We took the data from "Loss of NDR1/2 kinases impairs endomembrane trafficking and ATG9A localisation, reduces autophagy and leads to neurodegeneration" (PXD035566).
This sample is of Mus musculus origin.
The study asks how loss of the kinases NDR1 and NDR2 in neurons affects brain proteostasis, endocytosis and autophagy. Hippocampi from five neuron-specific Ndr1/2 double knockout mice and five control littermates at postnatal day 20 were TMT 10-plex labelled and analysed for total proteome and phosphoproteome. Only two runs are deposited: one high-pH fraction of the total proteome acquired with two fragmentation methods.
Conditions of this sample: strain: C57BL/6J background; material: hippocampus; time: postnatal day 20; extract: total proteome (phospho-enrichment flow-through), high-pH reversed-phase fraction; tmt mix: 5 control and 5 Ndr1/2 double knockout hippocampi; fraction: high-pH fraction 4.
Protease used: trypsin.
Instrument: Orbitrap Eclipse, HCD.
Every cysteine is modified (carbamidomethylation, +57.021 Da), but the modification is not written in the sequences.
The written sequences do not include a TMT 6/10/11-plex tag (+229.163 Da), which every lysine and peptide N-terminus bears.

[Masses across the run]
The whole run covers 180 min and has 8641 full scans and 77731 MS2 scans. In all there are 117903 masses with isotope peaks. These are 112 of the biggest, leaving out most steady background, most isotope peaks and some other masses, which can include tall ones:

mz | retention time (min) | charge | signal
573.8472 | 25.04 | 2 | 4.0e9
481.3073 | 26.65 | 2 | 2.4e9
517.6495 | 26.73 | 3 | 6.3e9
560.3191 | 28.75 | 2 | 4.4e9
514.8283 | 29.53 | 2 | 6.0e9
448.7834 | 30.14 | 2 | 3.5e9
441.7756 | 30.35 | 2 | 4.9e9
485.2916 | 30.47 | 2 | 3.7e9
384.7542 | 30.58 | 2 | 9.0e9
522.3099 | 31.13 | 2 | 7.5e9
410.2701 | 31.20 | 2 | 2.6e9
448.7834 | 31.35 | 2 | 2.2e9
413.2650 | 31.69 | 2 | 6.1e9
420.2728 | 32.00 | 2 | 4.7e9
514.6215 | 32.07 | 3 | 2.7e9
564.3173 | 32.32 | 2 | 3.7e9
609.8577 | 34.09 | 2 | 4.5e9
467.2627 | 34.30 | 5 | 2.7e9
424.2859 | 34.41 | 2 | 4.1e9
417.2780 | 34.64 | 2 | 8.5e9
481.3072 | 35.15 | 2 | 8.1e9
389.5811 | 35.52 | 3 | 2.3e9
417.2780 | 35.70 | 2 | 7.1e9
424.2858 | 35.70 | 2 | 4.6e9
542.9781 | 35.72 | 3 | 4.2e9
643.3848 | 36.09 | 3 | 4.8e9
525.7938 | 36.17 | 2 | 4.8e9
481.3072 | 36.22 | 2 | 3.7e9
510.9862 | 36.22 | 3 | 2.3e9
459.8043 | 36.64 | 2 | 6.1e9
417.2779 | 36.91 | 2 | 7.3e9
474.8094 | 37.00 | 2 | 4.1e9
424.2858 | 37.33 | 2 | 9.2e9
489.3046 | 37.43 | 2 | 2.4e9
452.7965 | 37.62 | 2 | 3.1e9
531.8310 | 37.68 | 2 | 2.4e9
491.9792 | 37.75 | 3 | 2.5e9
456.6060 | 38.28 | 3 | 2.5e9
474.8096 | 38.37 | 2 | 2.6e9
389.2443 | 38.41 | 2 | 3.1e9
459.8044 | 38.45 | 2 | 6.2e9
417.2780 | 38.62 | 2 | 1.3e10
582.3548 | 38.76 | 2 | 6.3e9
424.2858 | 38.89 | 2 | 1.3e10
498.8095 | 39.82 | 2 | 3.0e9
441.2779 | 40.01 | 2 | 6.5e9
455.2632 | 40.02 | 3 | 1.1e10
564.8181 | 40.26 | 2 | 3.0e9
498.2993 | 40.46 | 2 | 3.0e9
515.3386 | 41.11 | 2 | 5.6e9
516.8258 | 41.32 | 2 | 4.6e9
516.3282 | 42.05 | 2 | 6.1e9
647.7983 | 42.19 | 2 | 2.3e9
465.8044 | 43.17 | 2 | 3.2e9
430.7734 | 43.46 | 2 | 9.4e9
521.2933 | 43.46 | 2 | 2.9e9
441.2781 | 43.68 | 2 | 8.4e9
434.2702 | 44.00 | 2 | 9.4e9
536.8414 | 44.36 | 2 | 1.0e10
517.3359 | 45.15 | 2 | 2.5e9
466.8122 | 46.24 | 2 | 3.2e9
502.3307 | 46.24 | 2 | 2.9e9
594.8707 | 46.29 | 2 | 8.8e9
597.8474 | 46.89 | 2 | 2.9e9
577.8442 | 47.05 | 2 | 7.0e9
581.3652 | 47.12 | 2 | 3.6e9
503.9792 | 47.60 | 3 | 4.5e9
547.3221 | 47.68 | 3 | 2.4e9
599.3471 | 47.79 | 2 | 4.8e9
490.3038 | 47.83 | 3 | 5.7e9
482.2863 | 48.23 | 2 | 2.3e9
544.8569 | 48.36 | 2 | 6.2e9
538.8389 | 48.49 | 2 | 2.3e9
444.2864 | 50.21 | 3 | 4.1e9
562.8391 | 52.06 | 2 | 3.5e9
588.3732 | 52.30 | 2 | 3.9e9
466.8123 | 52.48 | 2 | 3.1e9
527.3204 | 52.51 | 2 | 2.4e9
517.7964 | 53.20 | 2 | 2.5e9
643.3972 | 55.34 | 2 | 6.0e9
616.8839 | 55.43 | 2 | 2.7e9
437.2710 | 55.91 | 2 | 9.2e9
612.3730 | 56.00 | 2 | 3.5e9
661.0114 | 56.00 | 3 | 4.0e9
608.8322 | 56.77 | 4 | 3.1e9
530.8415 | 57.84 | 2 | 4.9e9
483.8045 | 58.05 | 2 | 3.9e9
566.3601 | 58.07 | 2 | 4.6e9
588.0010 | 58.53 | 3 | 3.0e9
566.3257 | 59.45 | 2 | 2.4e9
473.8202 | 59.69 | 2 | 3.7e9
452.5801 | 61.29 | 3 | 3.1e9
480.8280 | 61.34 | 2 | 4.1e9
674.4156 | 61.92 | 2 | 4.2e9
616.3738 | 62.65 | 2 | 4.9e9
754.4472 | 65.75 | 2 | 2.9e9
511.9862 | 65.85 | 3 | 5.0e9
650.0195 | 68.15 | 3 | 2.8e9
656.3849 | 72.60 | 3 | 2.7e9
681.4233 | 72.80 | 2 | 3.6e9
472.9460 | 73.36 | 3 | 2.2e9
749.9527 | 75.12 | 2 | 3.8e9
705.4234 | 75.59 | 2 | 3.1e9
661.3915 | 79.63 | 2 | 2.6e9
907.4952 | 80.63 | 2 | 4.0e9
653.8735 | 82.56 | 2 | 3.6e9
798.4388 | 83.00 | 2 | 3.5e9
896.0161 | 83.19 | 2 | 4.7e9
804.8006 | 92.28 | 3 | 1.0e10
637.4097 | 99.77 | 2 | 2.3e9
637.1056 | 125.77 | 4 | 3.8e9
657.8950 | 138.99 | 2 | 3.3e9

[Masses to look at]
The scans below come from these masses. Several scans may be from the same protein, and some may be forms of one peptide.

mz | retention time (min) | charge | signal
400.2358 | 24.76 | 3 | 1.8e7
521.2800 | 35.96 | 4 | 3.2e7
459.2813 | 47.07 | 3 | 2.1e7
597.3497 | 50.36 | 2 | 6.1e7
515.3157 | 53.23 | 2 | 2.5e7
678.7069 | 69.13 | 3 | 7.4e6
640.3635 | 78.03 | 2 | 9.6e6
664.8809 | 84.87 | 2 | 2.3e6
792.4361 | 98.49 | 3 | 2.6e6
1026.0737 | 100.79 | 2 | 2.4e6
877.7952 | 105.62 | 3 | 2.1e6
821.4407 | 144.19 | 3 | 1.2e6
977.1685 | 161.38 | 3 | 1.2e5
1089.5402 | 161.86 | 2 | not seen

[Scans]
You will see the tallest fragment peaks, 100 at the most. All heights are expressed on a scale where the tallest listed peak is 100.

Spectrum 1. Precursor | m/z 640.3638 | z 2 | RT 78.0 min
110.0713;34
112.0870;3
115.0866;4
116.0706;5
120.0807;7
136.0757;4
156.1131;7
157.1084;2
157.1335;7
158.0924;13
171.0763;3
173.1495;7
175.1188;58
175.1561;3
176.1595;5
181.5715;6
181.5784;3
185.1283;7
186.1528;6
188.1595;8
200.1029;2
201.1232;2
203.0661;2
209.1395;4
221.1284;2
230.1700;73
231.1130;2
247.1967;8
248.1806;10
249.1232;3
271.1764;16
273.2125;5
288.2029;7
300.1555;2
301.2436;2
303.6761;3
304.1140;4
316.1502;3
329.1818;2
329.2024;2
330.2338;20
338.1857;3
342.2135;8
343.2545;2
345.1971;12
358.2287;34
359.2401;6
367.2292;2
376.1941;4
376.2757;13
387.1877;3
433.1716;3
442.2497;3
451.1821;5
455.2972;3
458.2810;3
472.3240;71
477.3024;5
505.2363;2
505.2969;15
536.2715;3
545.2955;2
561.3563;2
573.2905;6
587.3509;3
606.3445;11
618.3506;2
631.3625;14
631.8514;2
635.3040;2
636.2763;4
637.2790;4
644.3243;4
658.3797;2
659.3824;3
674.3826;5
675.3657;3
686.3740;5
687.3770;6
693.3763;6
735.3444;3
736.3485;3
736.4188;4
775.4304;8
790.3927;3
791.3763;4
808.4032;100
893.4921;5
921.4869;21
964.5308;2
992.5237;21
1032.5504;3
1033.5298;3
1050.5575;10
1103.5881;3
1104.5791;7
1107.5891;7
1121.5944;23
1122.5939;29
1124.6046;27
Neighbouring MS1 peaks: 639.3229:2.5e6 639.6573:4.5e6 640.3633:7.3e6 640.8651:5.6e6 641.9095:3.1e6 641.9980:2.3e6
Proposed sequence: QFTSDIALR
How sure: high
Peak labels: y1 175.1188 | y2 288.2029 | y3 359.2401 | y4 472.3240 | y5 587.3509 | y6 674.3826 | y7 775.4304 | b1 358.2287 | b2 505.2969 | b3 606.3445 | b4 693.3763 | b5 808.4032 | b6 921.4869 | b7 992.5237 | y1-H2O 157.1084 | y1-NH3 158.0924 | y2-NH3 271.1764 | y3-NH3 342.2135 | y4-NH3 455.2972 | y6-NH3++ 329.1818 | b4-H2O 675.3657 | b5-H2O 790.3927 | b5-NH3 791.3763 | a1 330.2338 | a2 477.3024 | a6 893.4921 | a7 964.5308 | precursor-H2O++ 631.3625 | precursor-NH3++ 631.8514 | int(IA-CO) 157.1335 | int(IA) 185.1283 | int(SD) 203.0661 | int(FT-CO) 221.1284 | int(FT-H2O) 231.1130 | int(FT) 249.1232 | int(DIA) 300.1555 | int(TSD) 304.1140 | int(SDI) 316.1502 | int(SDIA) 387.1877 | int(FTSD) 451.1821 | Imm-R-NH3 112.0870 | Imm-F 120.0807 | whole tag 230.1700
Looks chimeric with: DPMLLSGTHVMEGSGR [z=3] - y4 376.1941 | b2 442.2497 | y5 505.2363 | b3 573.2905 | y6 636.2763 | b4 686.3740 | y7 735.3444

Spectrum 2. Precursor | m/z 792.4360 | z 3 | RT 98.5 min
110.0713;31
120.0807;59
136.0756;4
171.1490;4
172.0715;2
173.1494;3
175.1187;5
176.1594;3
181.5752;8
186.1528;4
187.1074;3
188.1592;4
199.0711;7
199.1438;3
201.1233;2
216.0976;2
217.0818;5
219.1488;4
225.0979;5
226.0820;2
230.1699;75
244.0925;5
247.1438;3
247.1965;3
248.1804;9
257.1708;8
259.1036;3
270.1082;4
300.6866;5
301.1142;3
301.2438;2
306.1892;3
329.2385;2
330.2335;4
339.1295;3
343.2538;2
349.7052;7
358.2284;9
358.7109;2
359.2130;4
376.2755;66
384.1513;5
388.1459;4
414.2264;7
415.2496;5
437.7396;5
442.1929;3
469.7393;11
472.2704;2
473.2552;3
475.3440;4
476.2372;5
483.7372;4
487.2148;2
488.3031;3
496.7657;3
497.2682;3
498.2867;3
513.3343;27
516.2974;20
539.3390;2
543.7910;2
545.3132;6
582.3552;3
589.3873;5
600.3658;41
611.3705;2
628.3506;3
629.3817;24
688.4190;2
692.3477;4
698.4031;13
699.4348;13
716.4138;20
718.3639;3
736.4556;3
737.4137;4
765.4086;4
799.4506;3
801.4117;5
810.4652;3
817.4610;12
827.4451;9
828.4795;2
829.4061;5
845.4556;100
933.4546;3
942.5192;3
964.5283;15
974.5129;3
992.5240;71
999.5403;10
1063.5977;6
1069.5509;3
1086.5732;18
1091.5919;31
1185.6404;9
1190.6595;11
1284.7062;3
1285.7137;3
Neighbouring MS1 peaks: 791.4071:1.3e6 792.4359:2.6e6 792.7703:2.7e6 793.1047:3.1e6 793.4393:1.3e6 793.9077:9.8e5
Proposed sequence: QGTLSEFVVVSGNEVSHK
How sure: high
Peak labels: y1 376.2755 | y2 513.3343 | y2++ 257.1708 | y3 600.3658 | y3++ 300.6866 | y4 699.4348 | y5 828.4795 | y6 942.5192 | y7 999.5403 | y8 1086.5732 | y8++ 543.7910 | y9 1185.6404 | y10 1284.7062 | b1 358.2284 | b2 415.2496 | b3 516.2974 | b4 629.3817 | b5 716.4138 | b6 845.4556 | b7 992.5240 | b8 1091.5919 | b9 1190.6595 | y3-H2O 582.3552 | y5-H2O 810.4652 | y8-NH3 1069.5509 | b3-H2O 498.2867 | b4-H2O 611.3705 | b5-H2O 698.4031 | b6-H2O 827.4451 | b7-H2O 974.5129 | a1 330.2335 | a3 488.3031 | a5 688.4190 | a6 817.4610 | a7 964.5283 | a8 1063.5977 | int(VV-CO) 171.1490 | int(GN) 172.0715 | int(VS) 187.1074 | int(SE-H2O) 199.0711 | int(VV) 199.1438 | int(LS) 201.1233 | int(NE-CO) 216.0976 | int(SE) 217.0818 | int(FV-CO) 219.1488 | int(SH) 225.0979 | int(NE-H2O) 226.0820 | int(NE) 244.0925 | int(FV) 247.1438 | int(SGN) 259.1036 | int(GNE) 301.1142 | int(SGNE) 388.1459 | Imm-H 110.0713 | Imm-F 120.0807 | whole tag 230.1699 | y10 iso1 1285.7137

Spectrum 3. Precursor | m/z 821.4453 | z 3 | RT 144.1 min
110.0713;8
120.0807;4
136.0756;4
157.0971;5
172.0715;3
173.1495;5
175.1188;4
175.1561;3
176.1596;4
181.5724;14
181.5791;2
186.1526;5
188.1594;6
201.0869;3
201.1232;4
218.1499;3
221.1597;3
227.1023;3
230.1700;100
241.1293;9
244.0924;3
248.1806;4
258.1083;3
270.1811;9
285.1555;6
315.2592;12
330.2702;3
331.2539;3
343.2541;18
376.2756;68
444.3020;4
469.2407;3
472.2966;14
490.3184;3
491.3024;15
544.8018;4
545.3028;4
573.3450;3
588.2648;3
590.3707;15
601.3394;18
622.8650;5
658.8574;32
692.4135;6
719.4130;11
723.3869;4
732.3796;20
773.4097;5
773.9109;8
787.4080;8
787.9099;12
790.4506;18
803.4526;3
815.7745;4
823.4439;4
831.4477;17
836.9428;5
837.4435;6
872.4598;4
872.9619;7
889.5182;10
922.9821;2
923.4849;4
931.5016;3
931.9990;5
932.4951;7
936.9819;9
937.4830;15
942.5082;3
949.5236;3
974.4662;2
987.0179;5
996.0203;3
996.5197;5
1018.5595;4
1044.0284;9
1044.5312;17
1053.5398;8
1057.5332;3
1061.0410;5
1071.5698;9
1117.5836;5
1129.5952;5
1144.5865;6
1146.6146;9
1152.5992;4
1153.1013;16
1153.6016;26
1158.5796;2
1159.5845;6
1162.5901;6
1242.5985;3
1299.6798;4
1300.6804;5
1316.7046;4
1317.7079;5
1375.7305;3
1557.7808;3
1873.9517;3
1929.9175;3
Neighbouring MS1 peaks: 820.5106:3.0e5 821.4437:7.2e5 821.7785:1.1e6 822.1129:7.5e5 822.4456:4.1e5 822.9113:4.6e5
Proposed sequence: LEEMVTRLDQEVAEVDK
How sure: high
Peak labels: y1 376.2756 | y2 491.3024 | y3 590.3707 | y4 719.4130 | y5 790.4506 | y6 889.5182 | y7 1018.5595 | y8 1146.6146 | y14++ 931.5016 | y15++ 996.0203 | b1 343.2541 | b2 472.2966 | b3 601.3394 | b4 732.3796 | b5 831.4477 | b6 932.4951 | b7++ 544.8018 | b9 1316.7046 | b9++ 658.8574 | b11++ 787.4080 | b12++ 836.9428 | b13++ 872.4598 | b14++ 936.9819 | b16++ 1044.0284 | y8-NH3 1129.5952 | y14-NH3++ 922.9821 | y15-H2O++ 987.0179 | b7-NH3 1071.5698 | b9-NH3 1299.6798 | a1 315.2592 | a2 444.3020 | a3 573.3450 | a5 803.4526 | precursor-NH3+++ 815.7745 | int(AE) 201.0869 | int(VT) 201.1232 | int(DQ) 244.0924 | int(QE) 258.1083 | whole tag 230.1700 | b7++ iso1 545.3028 | b11++ iso1 787.9099 | b12++ iso1 837.4435 | b13++ iso1 872.9619 | y14-NH3++ iso1 923.4849 | y14++ iso1 931.9990 | b14++ iso1 937.4830 | y15++ iso1 996.5197 | b16++ iso1 1044.5312 | b9-NH3 iso1 1300.6804 | b9 iso1 1317.7079

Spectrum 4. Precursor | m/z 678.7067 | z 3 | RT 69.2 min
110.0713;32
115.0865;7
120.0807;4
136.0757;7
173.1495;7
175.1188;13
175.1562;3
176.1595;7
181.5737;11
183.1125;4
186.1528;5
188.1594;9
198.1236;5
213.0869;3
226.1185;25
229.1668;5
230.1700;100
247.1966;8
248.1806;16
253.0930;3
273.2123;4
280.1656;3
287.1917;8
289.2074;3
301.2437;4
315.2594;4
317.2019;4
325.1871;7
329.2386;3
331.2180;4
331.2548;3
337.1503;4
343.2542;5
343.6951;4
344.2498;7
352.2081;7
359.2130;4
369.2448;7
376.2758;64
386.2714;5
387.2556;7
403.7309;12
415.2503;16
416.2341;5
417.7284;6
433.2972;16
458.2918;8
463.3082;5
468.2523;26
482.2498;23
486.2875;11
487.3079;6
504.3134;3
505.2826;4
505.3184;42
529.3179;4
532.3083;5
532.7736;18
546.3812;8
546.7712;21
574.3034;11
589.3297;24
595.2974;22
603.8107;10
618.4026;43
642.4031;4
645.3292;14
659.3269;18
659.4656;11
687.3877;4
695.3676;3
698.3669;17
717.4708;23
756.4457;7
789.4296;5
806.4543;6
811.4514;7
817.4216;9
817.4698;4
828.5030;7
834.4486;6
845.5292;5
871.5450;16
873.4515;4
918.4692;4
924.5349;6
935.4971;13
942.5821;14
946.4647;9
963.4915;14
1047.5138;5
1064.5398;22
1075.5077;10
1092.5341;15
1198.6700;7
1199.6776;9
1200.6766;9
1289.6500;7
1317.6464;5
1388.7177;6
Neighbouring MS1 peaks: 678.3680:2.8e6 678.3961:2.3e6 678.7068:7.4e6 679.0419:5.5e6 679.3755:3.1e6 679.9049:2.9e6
Proposed sequence: RYGPMEEPQVIEK
How sure: high
Peak labels: y1 376.2758 | y2 505.3184 | y3 618.4026 | y4 717.4708 | y5 845.5292 | y6 942.5821 | y8 1200.6766 | b1 386.2714 | b4++ 352.2081 | b5 834.4486 | b5++ 417.7284 | b6 963.4915 | b6++ 482.2498 | b7 1092.5341 | b7++ 546.7712 | b8++ 595.2974 | b9 1317.6464 | b9++ 659.3269 | y2-H2O 487.3079 | y5-NH3 828.5030 | b2-NH3 532.3083 | b3-NH3 589.3297 | b4-NH3++ 343.6951 | b5-NH3 817.4216 | b6-NH3 946.4647 | b7-NH3 1075.5077 | a5 806.4543 | a6 935.4971 | a7 1064.5398 | a9 1289.6500 | int(PQV) 325.1871 | Imm-Y 136.0757 | whole tag 230.1700
Looks chimeric with: GQAPDLIGK [z=2] - b2 415.2503 | y2 433.2972 | b3 486.2875 | y3 546.3812 | y4 659.4656 | b5 698.3669 | b6 811.4514 | y6 871.5450 | b7 924.5349

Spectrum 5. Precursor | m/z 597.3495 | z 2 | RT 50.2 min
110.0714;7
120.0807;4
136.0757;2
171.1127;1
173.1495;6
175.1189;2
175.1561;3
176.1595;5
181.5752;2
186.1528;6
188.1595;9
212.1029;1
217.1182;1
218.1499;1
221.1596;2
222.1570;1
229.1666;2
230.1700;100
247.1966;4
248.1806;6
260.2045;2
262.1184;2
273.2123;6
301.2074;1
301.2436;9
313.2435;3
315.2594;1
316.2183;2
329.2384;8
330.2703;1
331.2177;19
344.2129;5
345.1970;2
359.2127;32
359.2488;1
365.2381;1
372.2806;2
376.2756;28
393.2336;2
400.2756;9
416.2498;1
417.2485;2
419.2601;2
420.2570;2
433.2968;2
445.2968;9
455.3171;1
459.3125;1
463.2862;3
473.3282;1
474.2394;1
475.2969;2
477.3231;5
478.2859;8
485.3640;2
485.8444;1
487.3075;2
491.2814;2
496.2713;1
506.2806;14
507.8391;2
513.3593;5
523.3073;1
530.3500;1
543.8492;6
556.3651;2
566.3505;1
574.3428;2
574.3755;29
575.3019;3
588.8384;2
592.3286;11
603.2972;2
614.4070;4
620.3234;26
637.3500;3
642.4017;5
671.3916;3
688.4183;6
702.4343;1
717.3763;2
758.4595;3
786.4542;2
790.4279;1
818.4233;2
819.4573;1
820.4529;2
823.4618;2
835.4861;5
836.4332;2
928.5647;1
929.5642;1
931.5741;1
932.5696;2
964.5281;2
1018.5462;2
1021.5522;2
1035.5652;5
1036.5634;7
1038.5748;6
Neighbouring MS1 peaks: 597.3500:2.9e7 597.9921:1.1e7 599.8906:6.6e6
Proposed sequence: GFADPTK
How sure: medium
Peak labels: y1 376.2756 | y2 477.3231 | y3 574.3755 | b4 620.3234 | b5 717.3763 | b6 818.4233 | y1-NH3 359.2488 | y2-H2O 459.3125 | y3-H2O 556.3651 | y4-H2O 671.3916 | b2-H2O 416.2498 | a4 592.3286 | a6 790.4279 | precursor-NH3++ 588.8384 | Imm-F 120.0807 | whole tag 230.1700

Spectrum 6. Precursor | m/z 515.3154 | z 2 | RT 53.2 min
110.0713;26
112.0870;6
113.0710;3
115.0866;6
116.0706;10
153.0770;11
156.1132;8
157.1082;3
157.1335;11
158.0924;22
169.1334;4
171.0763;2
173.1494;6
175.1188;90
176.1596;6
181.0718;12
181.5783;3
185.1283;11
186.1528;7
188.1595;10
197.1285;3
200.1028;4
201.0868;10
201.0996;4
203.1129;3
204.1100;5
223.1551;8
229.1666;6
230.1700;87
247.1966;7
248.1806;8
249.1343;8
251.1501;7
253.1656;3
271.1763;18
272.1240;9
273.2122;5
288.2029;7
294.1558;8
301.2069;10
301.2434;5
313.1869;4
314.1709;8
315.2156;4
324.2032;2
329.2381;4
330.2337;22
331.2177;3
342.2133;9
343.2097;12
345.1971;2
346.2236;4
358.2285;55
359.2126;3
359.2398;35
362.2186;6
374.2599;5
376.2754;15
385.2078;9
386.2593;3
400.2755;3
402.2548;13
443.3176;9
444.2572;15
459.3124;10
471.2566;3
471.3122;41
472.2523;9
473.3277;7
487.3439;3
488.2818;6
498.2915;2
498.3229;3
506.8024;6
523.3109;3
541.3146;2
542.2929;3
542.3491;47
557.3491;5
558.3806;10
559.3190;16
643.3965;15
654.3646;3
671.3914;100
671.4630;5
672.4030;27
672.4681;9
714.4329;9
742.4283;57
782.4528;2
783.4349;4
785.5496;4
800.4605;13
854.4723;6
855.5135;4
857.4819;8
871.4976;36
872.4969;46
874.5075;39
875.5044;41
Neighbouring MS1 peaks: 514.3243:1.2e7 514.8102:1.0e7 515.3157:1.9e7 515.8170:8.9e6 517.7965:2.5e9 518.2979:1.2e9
Proposed sequence: QIAEALR
How sure: medium
Other contenders: QLAEALR (very low)
Peak labels, assuming the first: y1 175.1188 | y2 288.2029 | y3 359.2398 | y4 488.2818 | y5 559.3190 | y6 672.4030 | b1 358.2285 | b2 471.3122 | b3 542.3491 | b4 671.3914 | b5 742.4283 | b6 855.5135 | y1-H2O 157.1082 | y1-NH3 158.0924 | y2-NH3 271.1763 | y3-NH3 342.2133 | y4-NH3 471.2566 | y5-NH3 542.2929 | b4-NH3 654.3646 | a1 330.2337 | a2 443.3176 | a4 643.3965 | a5 714.4329 | precursor-NH3++ 506.8024 | int(IA-CO) 157.1335 | int(IA) 185.1283 | int(AE) 201.0868 | int(AEA) 272.1240 | int(IAE) 314.1709 | int(IAEA) 385.2078 | Imm-R-NH3 112.0870 | whole tag 230.1700

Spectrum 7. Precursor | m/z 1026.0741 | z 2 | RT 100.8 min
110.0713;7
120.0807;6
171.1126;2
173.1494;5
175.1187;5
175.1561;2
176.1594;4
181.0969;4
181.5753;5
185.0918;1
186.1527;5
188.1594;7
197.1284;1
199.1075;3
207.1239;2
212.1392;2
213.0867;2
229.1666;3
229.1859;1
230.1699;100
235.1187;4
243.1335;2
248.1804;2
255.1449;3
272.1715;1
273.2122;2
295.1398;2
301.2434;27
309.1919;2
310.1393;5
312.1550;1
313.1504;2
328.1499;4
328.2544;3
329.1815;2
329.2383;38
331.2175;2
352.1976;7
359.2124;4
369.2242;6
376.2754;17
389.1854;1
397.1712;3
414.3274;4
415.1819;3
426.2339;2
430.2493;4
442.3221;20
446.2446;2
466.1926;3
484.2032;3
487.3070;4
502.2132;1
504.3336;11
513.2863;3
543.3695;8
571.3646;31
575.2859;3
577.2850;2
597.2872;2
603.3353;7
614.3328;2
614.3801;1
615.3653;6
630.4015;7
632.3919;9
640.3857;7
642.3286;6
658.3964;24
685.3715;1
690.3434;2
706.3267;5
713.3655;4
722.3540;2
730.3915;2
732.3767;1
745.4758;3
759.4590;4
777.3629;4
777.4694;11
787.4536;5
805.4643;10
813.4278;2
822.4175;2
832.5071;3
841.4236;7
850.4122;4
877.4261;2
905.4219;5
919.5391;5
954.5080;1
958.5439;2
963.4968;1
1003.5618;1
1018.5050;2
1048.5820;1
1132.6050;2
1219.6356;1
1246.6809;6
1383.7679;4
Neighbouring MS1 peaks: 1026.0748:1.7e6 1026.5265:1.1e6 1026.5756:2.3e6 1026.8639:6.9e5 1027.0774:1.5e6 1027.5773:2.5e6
Proposed sequence: VLESFPTESSIQQK
How sure: high
Peak labels: y1 376.2754 | y2 504.3336 | y3 632.3919 | y4 745.4758 | y5 832.5071 | y6 919.5391 | y7 1048.5820 | y9 1246.6809 | b1 329.2383 | b2 442.3221 | b3 571.3646 | b4 658.3964 | b5 805.4643 | b7 1003.5618 | b8 1132.6050 | b9 1219.6356 | y2-NH3 487.3070 | y3-H2O 614.3801 | y3-NH3 615.3653 | y11-NH3++ 732.3767 | b4-H2O 640.3857 | b5-H2O 787.4536 | a1 301.2434 | a2 414.3274 | a3 543.3695 | a4 630.4015 | a5 777.4694 | int(PT-CO) 171.1126 | int(PT-H2O) 181.0969 | int(PT) 199.1075 | int(LE) 243.1335 | int(PTE-H2O) 310.1393 | int(PTE) 328.1499 | int(SIQ) 329.1815 | int(PTES) 415.1819 | int(PTESS) 502.2132 | Imm-F 120.0807 | whole tag 230.1699

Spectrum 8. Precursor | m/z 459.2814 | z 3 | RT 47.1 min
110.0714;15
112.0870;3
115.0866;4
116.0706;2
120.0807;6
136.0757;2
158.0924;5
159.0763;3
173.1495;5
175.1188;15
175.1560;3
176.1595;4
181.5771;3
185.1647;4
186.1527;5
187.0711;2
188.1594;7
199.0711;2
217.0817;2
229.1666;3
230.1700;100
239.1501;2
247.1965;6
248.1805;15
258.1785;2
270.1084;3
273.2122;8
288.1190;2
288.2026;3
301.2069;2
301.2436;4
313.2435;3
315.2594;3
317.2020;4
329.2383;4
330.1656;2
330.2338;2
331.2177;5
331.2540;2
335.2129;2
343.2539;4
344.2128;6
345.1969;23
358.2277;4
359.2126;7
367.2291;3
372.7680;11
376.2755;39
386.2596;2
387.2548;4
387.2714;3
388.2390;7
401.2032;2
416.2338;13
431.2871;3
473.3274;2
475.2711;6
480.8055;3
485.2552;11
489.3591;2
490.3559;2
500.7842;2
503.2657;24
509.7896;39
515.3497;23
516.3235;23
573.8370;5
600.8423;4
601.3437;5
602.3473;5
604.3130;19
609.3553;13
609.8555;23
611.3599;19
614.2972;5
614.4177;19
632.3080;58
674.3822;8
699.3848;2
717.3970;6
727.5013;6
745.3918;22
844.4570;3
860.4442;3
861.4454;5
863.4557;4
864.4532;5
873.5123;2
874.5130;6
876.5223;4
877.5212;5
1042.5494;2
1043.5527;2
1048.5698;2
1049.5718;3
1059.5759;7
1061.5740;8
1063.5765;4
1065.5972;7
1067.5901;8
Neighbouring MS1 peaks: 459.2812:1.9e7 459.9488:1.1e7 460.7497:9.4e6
Proposed sequence: DASELVRK
How sure: high
Peak labels: y1 376.2755 | y4++ 372.7680 | y6++ 480.8055 | y7++ 516.3235 | b1 345.1969 | b2 416.2338 | b3 503.2657 | b4 632.3080 | b5 745.3918 | b6 844.4570 | b7++ 500.7842 | y2-NH3 515.3497 | y2-NH3++ 258.1785 | y3-NH3 614.4177 | y4-NH3 727.5013 | b3-H2O 485.2552 | b4-H2O 614.2972 | a1 317.2020 | a2 388.2390 | a3 475.2711 | a4 604.3130 | a5 717.3970 | int(ASE-H2O) 270.1084 | int(ASE) 288.1190 | int(SEL) 330.1656 | int(ASEL) 401.2032 | Imm-R-NH3 112.0870 | whole tag 230.1700

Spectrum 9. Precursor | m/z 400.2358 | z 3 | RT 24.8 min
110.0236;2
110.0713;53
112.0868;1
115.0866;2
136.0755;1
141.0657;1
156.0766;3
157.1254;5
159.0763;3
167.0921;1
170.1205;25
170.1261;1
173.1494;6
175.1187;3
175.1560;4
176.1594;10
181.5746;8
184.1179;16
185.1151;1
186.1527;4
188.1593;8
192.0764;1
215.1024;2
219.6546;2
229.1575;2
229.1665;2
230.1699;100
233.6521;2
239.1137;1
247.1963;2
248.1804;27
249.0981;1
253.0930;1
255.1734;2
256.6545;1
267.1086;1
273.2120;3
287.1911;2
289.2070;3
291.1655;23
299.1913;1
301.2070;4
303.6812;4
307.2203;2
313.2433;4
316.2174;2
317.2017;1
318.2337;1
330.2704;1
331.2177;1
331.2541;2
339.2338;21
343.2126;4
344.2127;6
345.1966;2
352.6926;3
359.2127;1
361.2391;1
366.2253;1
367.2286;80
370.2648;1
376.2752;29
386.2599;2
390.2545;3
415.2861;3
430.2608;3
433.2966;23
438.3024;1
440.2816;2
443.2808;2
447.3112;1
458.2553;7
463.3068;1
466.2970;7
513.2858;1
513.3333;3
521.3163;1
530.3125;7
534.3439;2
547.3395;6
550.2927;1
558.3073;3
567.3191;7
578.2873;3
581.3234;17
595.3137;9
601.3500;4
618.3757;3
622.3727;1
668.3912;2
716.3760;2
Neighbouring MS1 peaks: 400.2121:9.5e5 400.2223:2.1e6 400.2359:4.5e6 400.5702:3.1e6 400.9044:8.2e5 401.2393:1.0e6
Proposed sequence: HVDANGK
How sure: high
Peak labels: y1 376.2752 | y2 433.2966 | y3 547.3395 | y4 618.3757 | b1 367.2286 | b1++ 184.1179 | b2 466.2970 | b2++ 233.6521 | b3 581.3234 | b3++ 291.1655 | y2-H2O 415.2861 | y3-NH3 530.3125 | y4-NH3 601.3500 | y5-NH3 716.3760 | a1 339.2338 | a2 438.3024 | int(VD) 215.1024 | Imm-H 110.0713 | whole tag 230.1699

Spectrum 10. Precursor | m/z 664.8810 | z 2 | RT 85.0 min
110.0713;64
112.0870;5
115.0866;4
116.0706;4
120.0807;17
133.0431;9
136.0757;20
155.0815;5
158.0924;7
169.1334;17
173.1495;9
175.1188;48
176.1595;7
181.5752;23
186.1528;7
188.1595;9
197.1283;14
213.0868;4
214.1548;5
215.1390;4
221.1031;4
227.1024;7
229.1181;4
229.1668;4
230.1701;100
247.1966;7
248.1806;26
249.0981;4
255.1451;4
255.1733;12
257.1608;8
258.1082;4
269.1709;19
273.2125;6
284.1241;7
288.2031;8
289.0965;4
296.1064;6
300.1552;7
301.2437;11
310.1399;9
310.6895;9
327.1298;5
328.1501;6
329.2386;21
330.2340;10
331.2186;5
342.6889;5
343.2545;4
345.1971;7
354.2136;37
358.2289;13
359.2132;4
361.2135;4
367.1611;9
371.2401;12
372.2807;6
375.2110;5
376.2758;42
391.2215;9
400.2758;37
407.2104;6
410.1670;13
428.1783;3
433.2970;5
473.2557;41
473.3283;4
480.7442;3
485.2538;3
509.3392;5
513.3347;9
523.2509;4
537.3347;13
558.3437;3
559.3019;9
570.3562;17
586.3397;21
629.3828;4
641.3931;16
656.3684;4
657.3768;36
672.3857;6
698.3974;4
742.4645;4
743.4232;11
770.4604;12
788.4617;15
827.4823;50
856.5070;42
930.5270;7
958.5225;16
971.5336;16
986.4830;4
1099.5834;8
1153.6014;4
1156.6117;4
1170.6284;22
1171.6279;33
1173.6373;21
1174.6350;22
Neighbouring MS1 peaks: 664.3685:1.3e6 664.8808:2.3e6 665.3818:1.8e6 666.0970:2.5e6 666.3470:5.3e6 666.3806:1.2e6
Proposed sequence: QDLALGMPVR
How sure: high
Peak labels: y1 175.1188 | y3 371.2401 | y5 559.3019 | y6 672.3857 | y7 743.4232 | y8 856.5070 | y9 971.5336 | b1 358.2289 | b2 473.2557 | b3 586.3397 | b4 657.3768 | b5 770.4604 | b6 827.4823 | b7 958.5225 | y1-NH3 158.0924 | y2-NH3 257.1608 | y3-NH3 354.2136 | y4-NH3 485.2538 | a1 330.2340 | a3 558.3437 | a4 629.3828 | a5 742.4645 | a7 930.5270 | precursor-NH3++ 656.3684 | int(DLA) 300.1552 | Imm-R-NH3 112.0870 | whole tag 230.1701

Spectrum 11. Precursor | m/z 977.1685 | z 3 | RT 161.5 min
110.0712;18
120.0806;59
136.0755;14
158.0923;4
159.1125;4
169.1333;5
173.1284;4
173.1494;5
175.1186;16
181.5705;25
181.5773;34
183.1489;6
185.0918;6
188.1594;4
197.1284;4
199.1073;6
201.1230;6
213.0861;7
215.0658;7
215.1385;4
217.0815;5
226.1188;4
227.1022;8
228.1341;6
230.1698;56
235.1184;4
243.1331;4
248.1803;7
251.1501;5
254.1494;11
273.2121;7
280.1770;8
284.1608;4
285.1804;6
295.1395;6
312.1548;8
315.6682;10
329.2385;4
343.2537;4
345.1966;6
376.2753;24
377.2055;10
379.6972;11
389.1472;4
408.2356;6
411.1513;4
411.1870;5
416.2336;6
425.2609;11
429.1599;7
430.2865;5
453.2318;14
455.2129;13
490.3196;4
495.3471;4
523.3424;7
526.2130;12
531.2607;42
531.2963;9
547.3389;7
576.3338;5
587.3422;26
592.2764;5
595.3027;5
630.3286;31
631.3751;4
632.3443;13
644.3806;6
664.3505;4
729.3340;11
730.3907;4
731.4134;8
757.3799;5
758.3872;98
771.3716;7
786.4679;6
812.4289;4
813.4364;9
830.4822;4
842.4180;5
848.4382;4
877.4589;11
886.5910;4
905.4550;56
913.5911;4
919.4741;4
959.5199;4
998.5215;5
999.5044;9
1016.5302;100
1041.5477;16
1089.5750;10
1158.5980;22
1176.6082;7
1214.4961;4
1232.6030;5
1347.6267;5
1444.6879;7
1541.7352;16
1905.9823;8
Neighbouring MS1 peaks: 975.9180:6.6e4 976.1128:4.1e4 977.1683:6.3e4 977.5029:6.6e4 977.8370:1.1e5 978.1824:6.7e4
Proposed sequence: DADVQFLASVLPPDTDPAFFEHLR
How sure: high
Peak labels: y1 175.1186 | y3 425.2609 | y6 848.4382 | y7 919.4741 | y8 1016.5302 | y10 1232.6030 | y11 1347.6267 | y12 1444.6879 | y13 1541.7352 | y13++ 771.3716 | b1 345.1966 | b2 416.2336 | b3 531.2607 | b4 630.3286 | b5 758.3872 | b6 905.4550 | b8 1089.5750 | b9 1176.6082 | y1-NH3 158.0923 | y3-NH3 408.2356 | y8-H2O 998.5215 | y8-NH3 999.5044 | b9-H2O 1158.5980 | a5 730.3907 | a6 877.4589 | int(PD-CO) 185.0918 | int(PD) 213.0861 | int(DT) 217.0815 | int(VQ) 228.1341 | int(HL) 251.1501 | int(PPDT) 411.1870 | int(PDTD) 429.1599 | int(PPDTD) 526.2130 | int(PAFFE) 592.2764 | int(PAFFEH) 729.3340 | Imm-H 110.0712 | Imm-F 120.0806 | whole tag 230.1698

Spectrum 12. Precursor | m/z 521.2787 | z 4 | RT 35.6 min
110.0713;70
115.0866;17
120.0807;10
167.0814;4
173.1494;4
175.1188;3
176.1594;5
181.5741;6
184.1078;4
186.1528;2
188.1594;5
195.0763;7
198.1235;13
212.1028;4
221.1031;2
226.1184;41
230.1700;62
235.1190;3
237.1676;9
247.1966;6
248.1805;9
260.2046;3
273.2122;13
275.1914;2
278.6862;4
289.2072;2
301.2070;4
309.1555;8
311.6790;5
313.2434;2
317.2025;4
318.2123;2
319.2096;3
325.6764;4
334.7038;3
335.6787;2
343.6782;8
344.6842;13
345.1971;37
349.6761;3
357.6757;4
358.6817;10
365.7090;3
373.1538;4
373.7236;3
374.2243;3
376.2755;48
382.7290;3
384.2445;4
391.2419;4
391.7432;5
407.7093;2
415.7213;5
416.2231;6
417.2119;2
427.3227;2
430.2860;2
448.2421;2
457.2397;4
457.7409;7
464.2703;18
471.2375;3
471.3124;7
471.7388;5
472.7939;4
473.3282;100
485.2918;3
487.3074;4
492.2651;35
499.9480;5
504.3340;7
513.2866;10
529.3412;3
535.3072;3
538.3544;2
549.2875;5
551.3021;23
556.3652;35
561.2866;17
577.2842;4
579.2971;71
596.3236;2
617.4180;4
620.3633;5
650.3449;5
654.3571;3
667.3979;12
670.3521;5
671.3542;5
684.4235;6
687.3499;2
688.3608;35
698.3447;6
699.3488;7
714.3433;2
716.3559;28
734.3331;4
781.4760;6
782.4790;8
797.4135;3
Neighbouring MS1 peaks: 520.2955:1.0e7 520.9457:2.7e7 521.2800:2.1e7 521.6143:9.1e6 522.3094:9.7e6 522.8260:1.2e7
Proposed sequence: AM(+15.99)EHFPNHQQLQK
How sure: high
Peak labels: y1 376.2755 | y2 504.3340 | y3 617.4180 | b1 301.2070 | b2 448.2421 | b3 577.2842 | b4 714.3433 | b4++ 357.6757 | y2-NH3 487.3074 | b2-CH4SO 384.2445 | b3-CH4SO 513.2866 | b4-CH4SO 650.3449 | b5-CH4SO 797.4135 | a1 273.2122 | a3 549.2875 | Imm-H 110.0713 | Imm-F 120.0807 | whole tag 230.1700

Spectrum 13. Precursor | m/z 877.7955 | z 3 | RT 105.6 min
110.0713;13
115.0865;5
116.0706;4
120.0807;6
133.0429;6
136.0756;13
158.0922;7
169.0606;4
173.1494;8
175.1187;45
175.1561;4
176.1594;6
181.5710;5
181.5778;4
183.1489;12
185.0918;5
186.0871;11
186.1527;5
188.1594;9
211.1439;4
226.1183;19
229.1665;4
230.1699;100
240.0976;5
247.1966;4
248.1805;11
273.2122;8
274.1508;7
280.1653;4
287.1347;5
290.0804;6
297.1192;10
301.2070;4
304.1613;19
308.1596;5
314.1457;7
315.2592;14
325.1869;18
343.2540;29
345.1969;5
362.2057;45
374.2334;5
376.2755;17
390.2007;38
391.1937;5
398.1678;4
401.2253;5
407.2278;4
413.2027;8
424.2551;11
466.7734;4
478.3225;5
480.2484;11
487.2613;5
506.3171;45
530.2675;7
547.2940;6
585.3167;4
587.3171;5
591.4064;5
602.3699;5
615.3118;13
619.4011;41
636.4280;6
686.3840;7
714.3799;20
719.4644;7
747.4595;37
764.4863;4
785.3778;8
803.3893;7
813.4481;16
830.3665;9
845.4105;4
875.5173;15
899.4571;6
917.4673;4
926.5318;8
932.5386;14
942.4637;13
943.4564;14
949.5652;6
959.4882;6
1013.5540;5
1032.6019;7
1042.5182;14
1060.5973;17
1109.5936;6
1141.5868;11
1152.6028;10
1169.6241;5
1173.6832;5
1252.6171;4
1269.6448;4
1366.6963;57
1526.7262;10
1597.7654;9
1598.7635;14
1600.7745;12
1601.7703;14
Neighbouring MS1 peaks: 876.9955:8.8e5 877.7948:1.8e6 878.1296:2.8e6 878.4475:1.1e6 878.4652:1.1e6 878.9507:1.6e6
Proposed sequence: LYLQQGQLCEPLPSLDESRR
How sure: high
Peak labels: y1 175.1187 | y4 547.2940 | y4++ 274.1508 | y8 959.4882 | y8++ 480.2484 | y10 1169.6241 | y10++ 585.3167 | b1 343.2540 | b2 506.3171 | b3 619.4011 | b4 747.4595 | b5 875.5173 | b6 932.5386 | b7 1060.5973 | b8 1173.6832 | y1-NH3 158.0922 | y3-NH3 401.2253 | y4-NH3 530.2675 | y7-NH3 845.4105 | y8-NH3 942.4637 | y10-NH3 1152.6028 | a1 315.2592 | a2 478.3225 | a3 591.4064 | a4 719.4644 | a7 1032.6019 | int(QQG) 314.1457 | int(PSLD) 413.2027 | Imm-C(cam) 133.0429 | Imm-Y 136.0756 | whole tag 230.1699
Looks chimeric with: CPQVVISFYEER [z=2] - y2 304.1613 | b3 615.3118 | b4 714.3799 | b5 813.4481 | y6 830.3665 | b6 926.5318 | y7 943.4564 | y8 1042.5182 | y9 1141.5868 | y10 1269.6448 | y11 1366.6963

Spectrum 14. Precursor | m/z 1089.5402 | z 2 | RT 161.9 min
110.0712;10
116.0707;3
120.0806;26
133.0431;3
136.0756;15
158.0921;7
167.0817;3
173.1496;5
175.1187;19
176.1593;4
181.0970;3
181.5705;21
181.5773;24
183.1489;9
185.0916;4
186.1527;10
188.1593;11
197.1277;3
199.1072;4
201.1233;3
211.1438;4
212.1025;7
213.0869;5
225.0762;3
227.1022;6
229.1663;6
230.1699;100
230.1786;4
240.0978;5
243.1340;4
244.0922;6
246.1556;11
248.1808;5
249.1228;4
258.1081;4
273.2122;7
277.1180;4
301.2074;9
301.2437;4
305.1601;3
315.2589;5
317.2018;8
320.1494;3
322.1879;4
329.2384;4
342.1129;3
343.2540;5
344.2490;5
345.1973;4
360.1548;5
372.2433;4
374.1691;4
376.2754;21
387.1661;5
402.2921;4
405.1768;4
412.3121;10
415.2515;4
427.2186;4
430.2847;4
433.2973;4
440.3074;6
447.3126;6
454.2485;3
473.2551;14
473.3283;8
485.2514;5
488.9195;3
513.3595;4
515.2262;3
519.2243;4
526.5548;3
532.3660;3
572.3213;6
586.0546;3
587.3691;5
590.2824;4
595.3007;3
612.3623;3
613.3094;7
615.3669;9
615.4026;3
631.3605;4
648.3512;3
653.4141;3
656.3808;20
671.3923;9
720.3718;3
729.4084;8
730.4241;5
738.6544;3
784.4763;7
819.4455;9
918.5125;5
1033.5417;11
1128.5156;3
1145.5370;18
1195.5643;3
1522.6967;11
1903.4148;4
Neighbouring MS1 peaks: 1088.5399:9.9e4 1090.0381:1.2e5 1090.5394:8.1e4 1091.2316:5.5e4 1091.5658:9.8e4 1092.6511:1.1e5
Proposed sequence: unidentified

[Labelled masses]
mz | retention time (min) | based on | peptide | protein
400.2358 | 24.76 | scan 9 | HVDANGK | Tsg101
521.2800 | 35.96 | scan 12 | AM(+15.99)EHFPNHQQLQK | Zyg11b
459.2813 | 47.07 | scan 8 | DASELVRK | Rtn4ip1
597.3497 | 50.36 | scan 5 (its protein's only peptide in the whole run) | GFADPTK (uncertain) | Sorbs2, if the peptide is right (rests on one peptide)
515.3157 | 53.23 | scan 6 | QIAEALR (I or L uncertain) | Zyg11b
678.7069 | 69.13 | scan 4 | RYGPMEEPQVIEK | Gpx4
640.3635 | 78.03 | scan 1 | QFTSDIALR | Zyg11b
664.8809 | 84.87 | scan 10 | QDLALGMPVR | Zyg11b
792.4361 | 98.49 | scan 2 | QGTLSEFVVVSGNEVSHK | Rtn4ip1
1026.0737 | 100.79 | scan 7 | VLESFPTESSIQQK | Zyg11b
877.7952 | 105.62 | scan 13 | LYLQQGQLCEPLPSLDESRR | Naprt
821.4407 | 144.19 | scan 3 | LEEMVTRLDQEVAEVDK | Tsg101
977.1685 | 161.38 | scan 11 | DADVQFLASVLPPDTDPAFFEHLR | Naprt
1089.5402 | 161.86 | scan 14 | unassigned | -

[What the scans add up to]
- Scans 1, 6, 7, 10 and 12: 5 peptides of Protein zyg-11 homolog B (Zyg11b, Q3UFS0). These scans cover residues 249-257, 326-332, 393-402, 414-426 and 547-560 of its 744 residues.
- Scans 2 and 8: 2 peptides of NAD(P)H oxidoreductase RTN4IP1, mitochondrial (Rtn4ip1, Q924D0). These scans cover residues 152-169 and 239-246 of its 396 residues.
- Scans 3 and 9: 2 peptides of Tumor susceptibility gene 101 protein (Tsg101, Q61187). These scans cover residues 102-108 and 271-287 of its 391 residues.
- Scans 11 and 13: 2 peptides of Nicotinate phosphoribosyltransferase (Naprt, Q8CC86). These scans cover residues 74-97 and 476-495 of its 538 residues.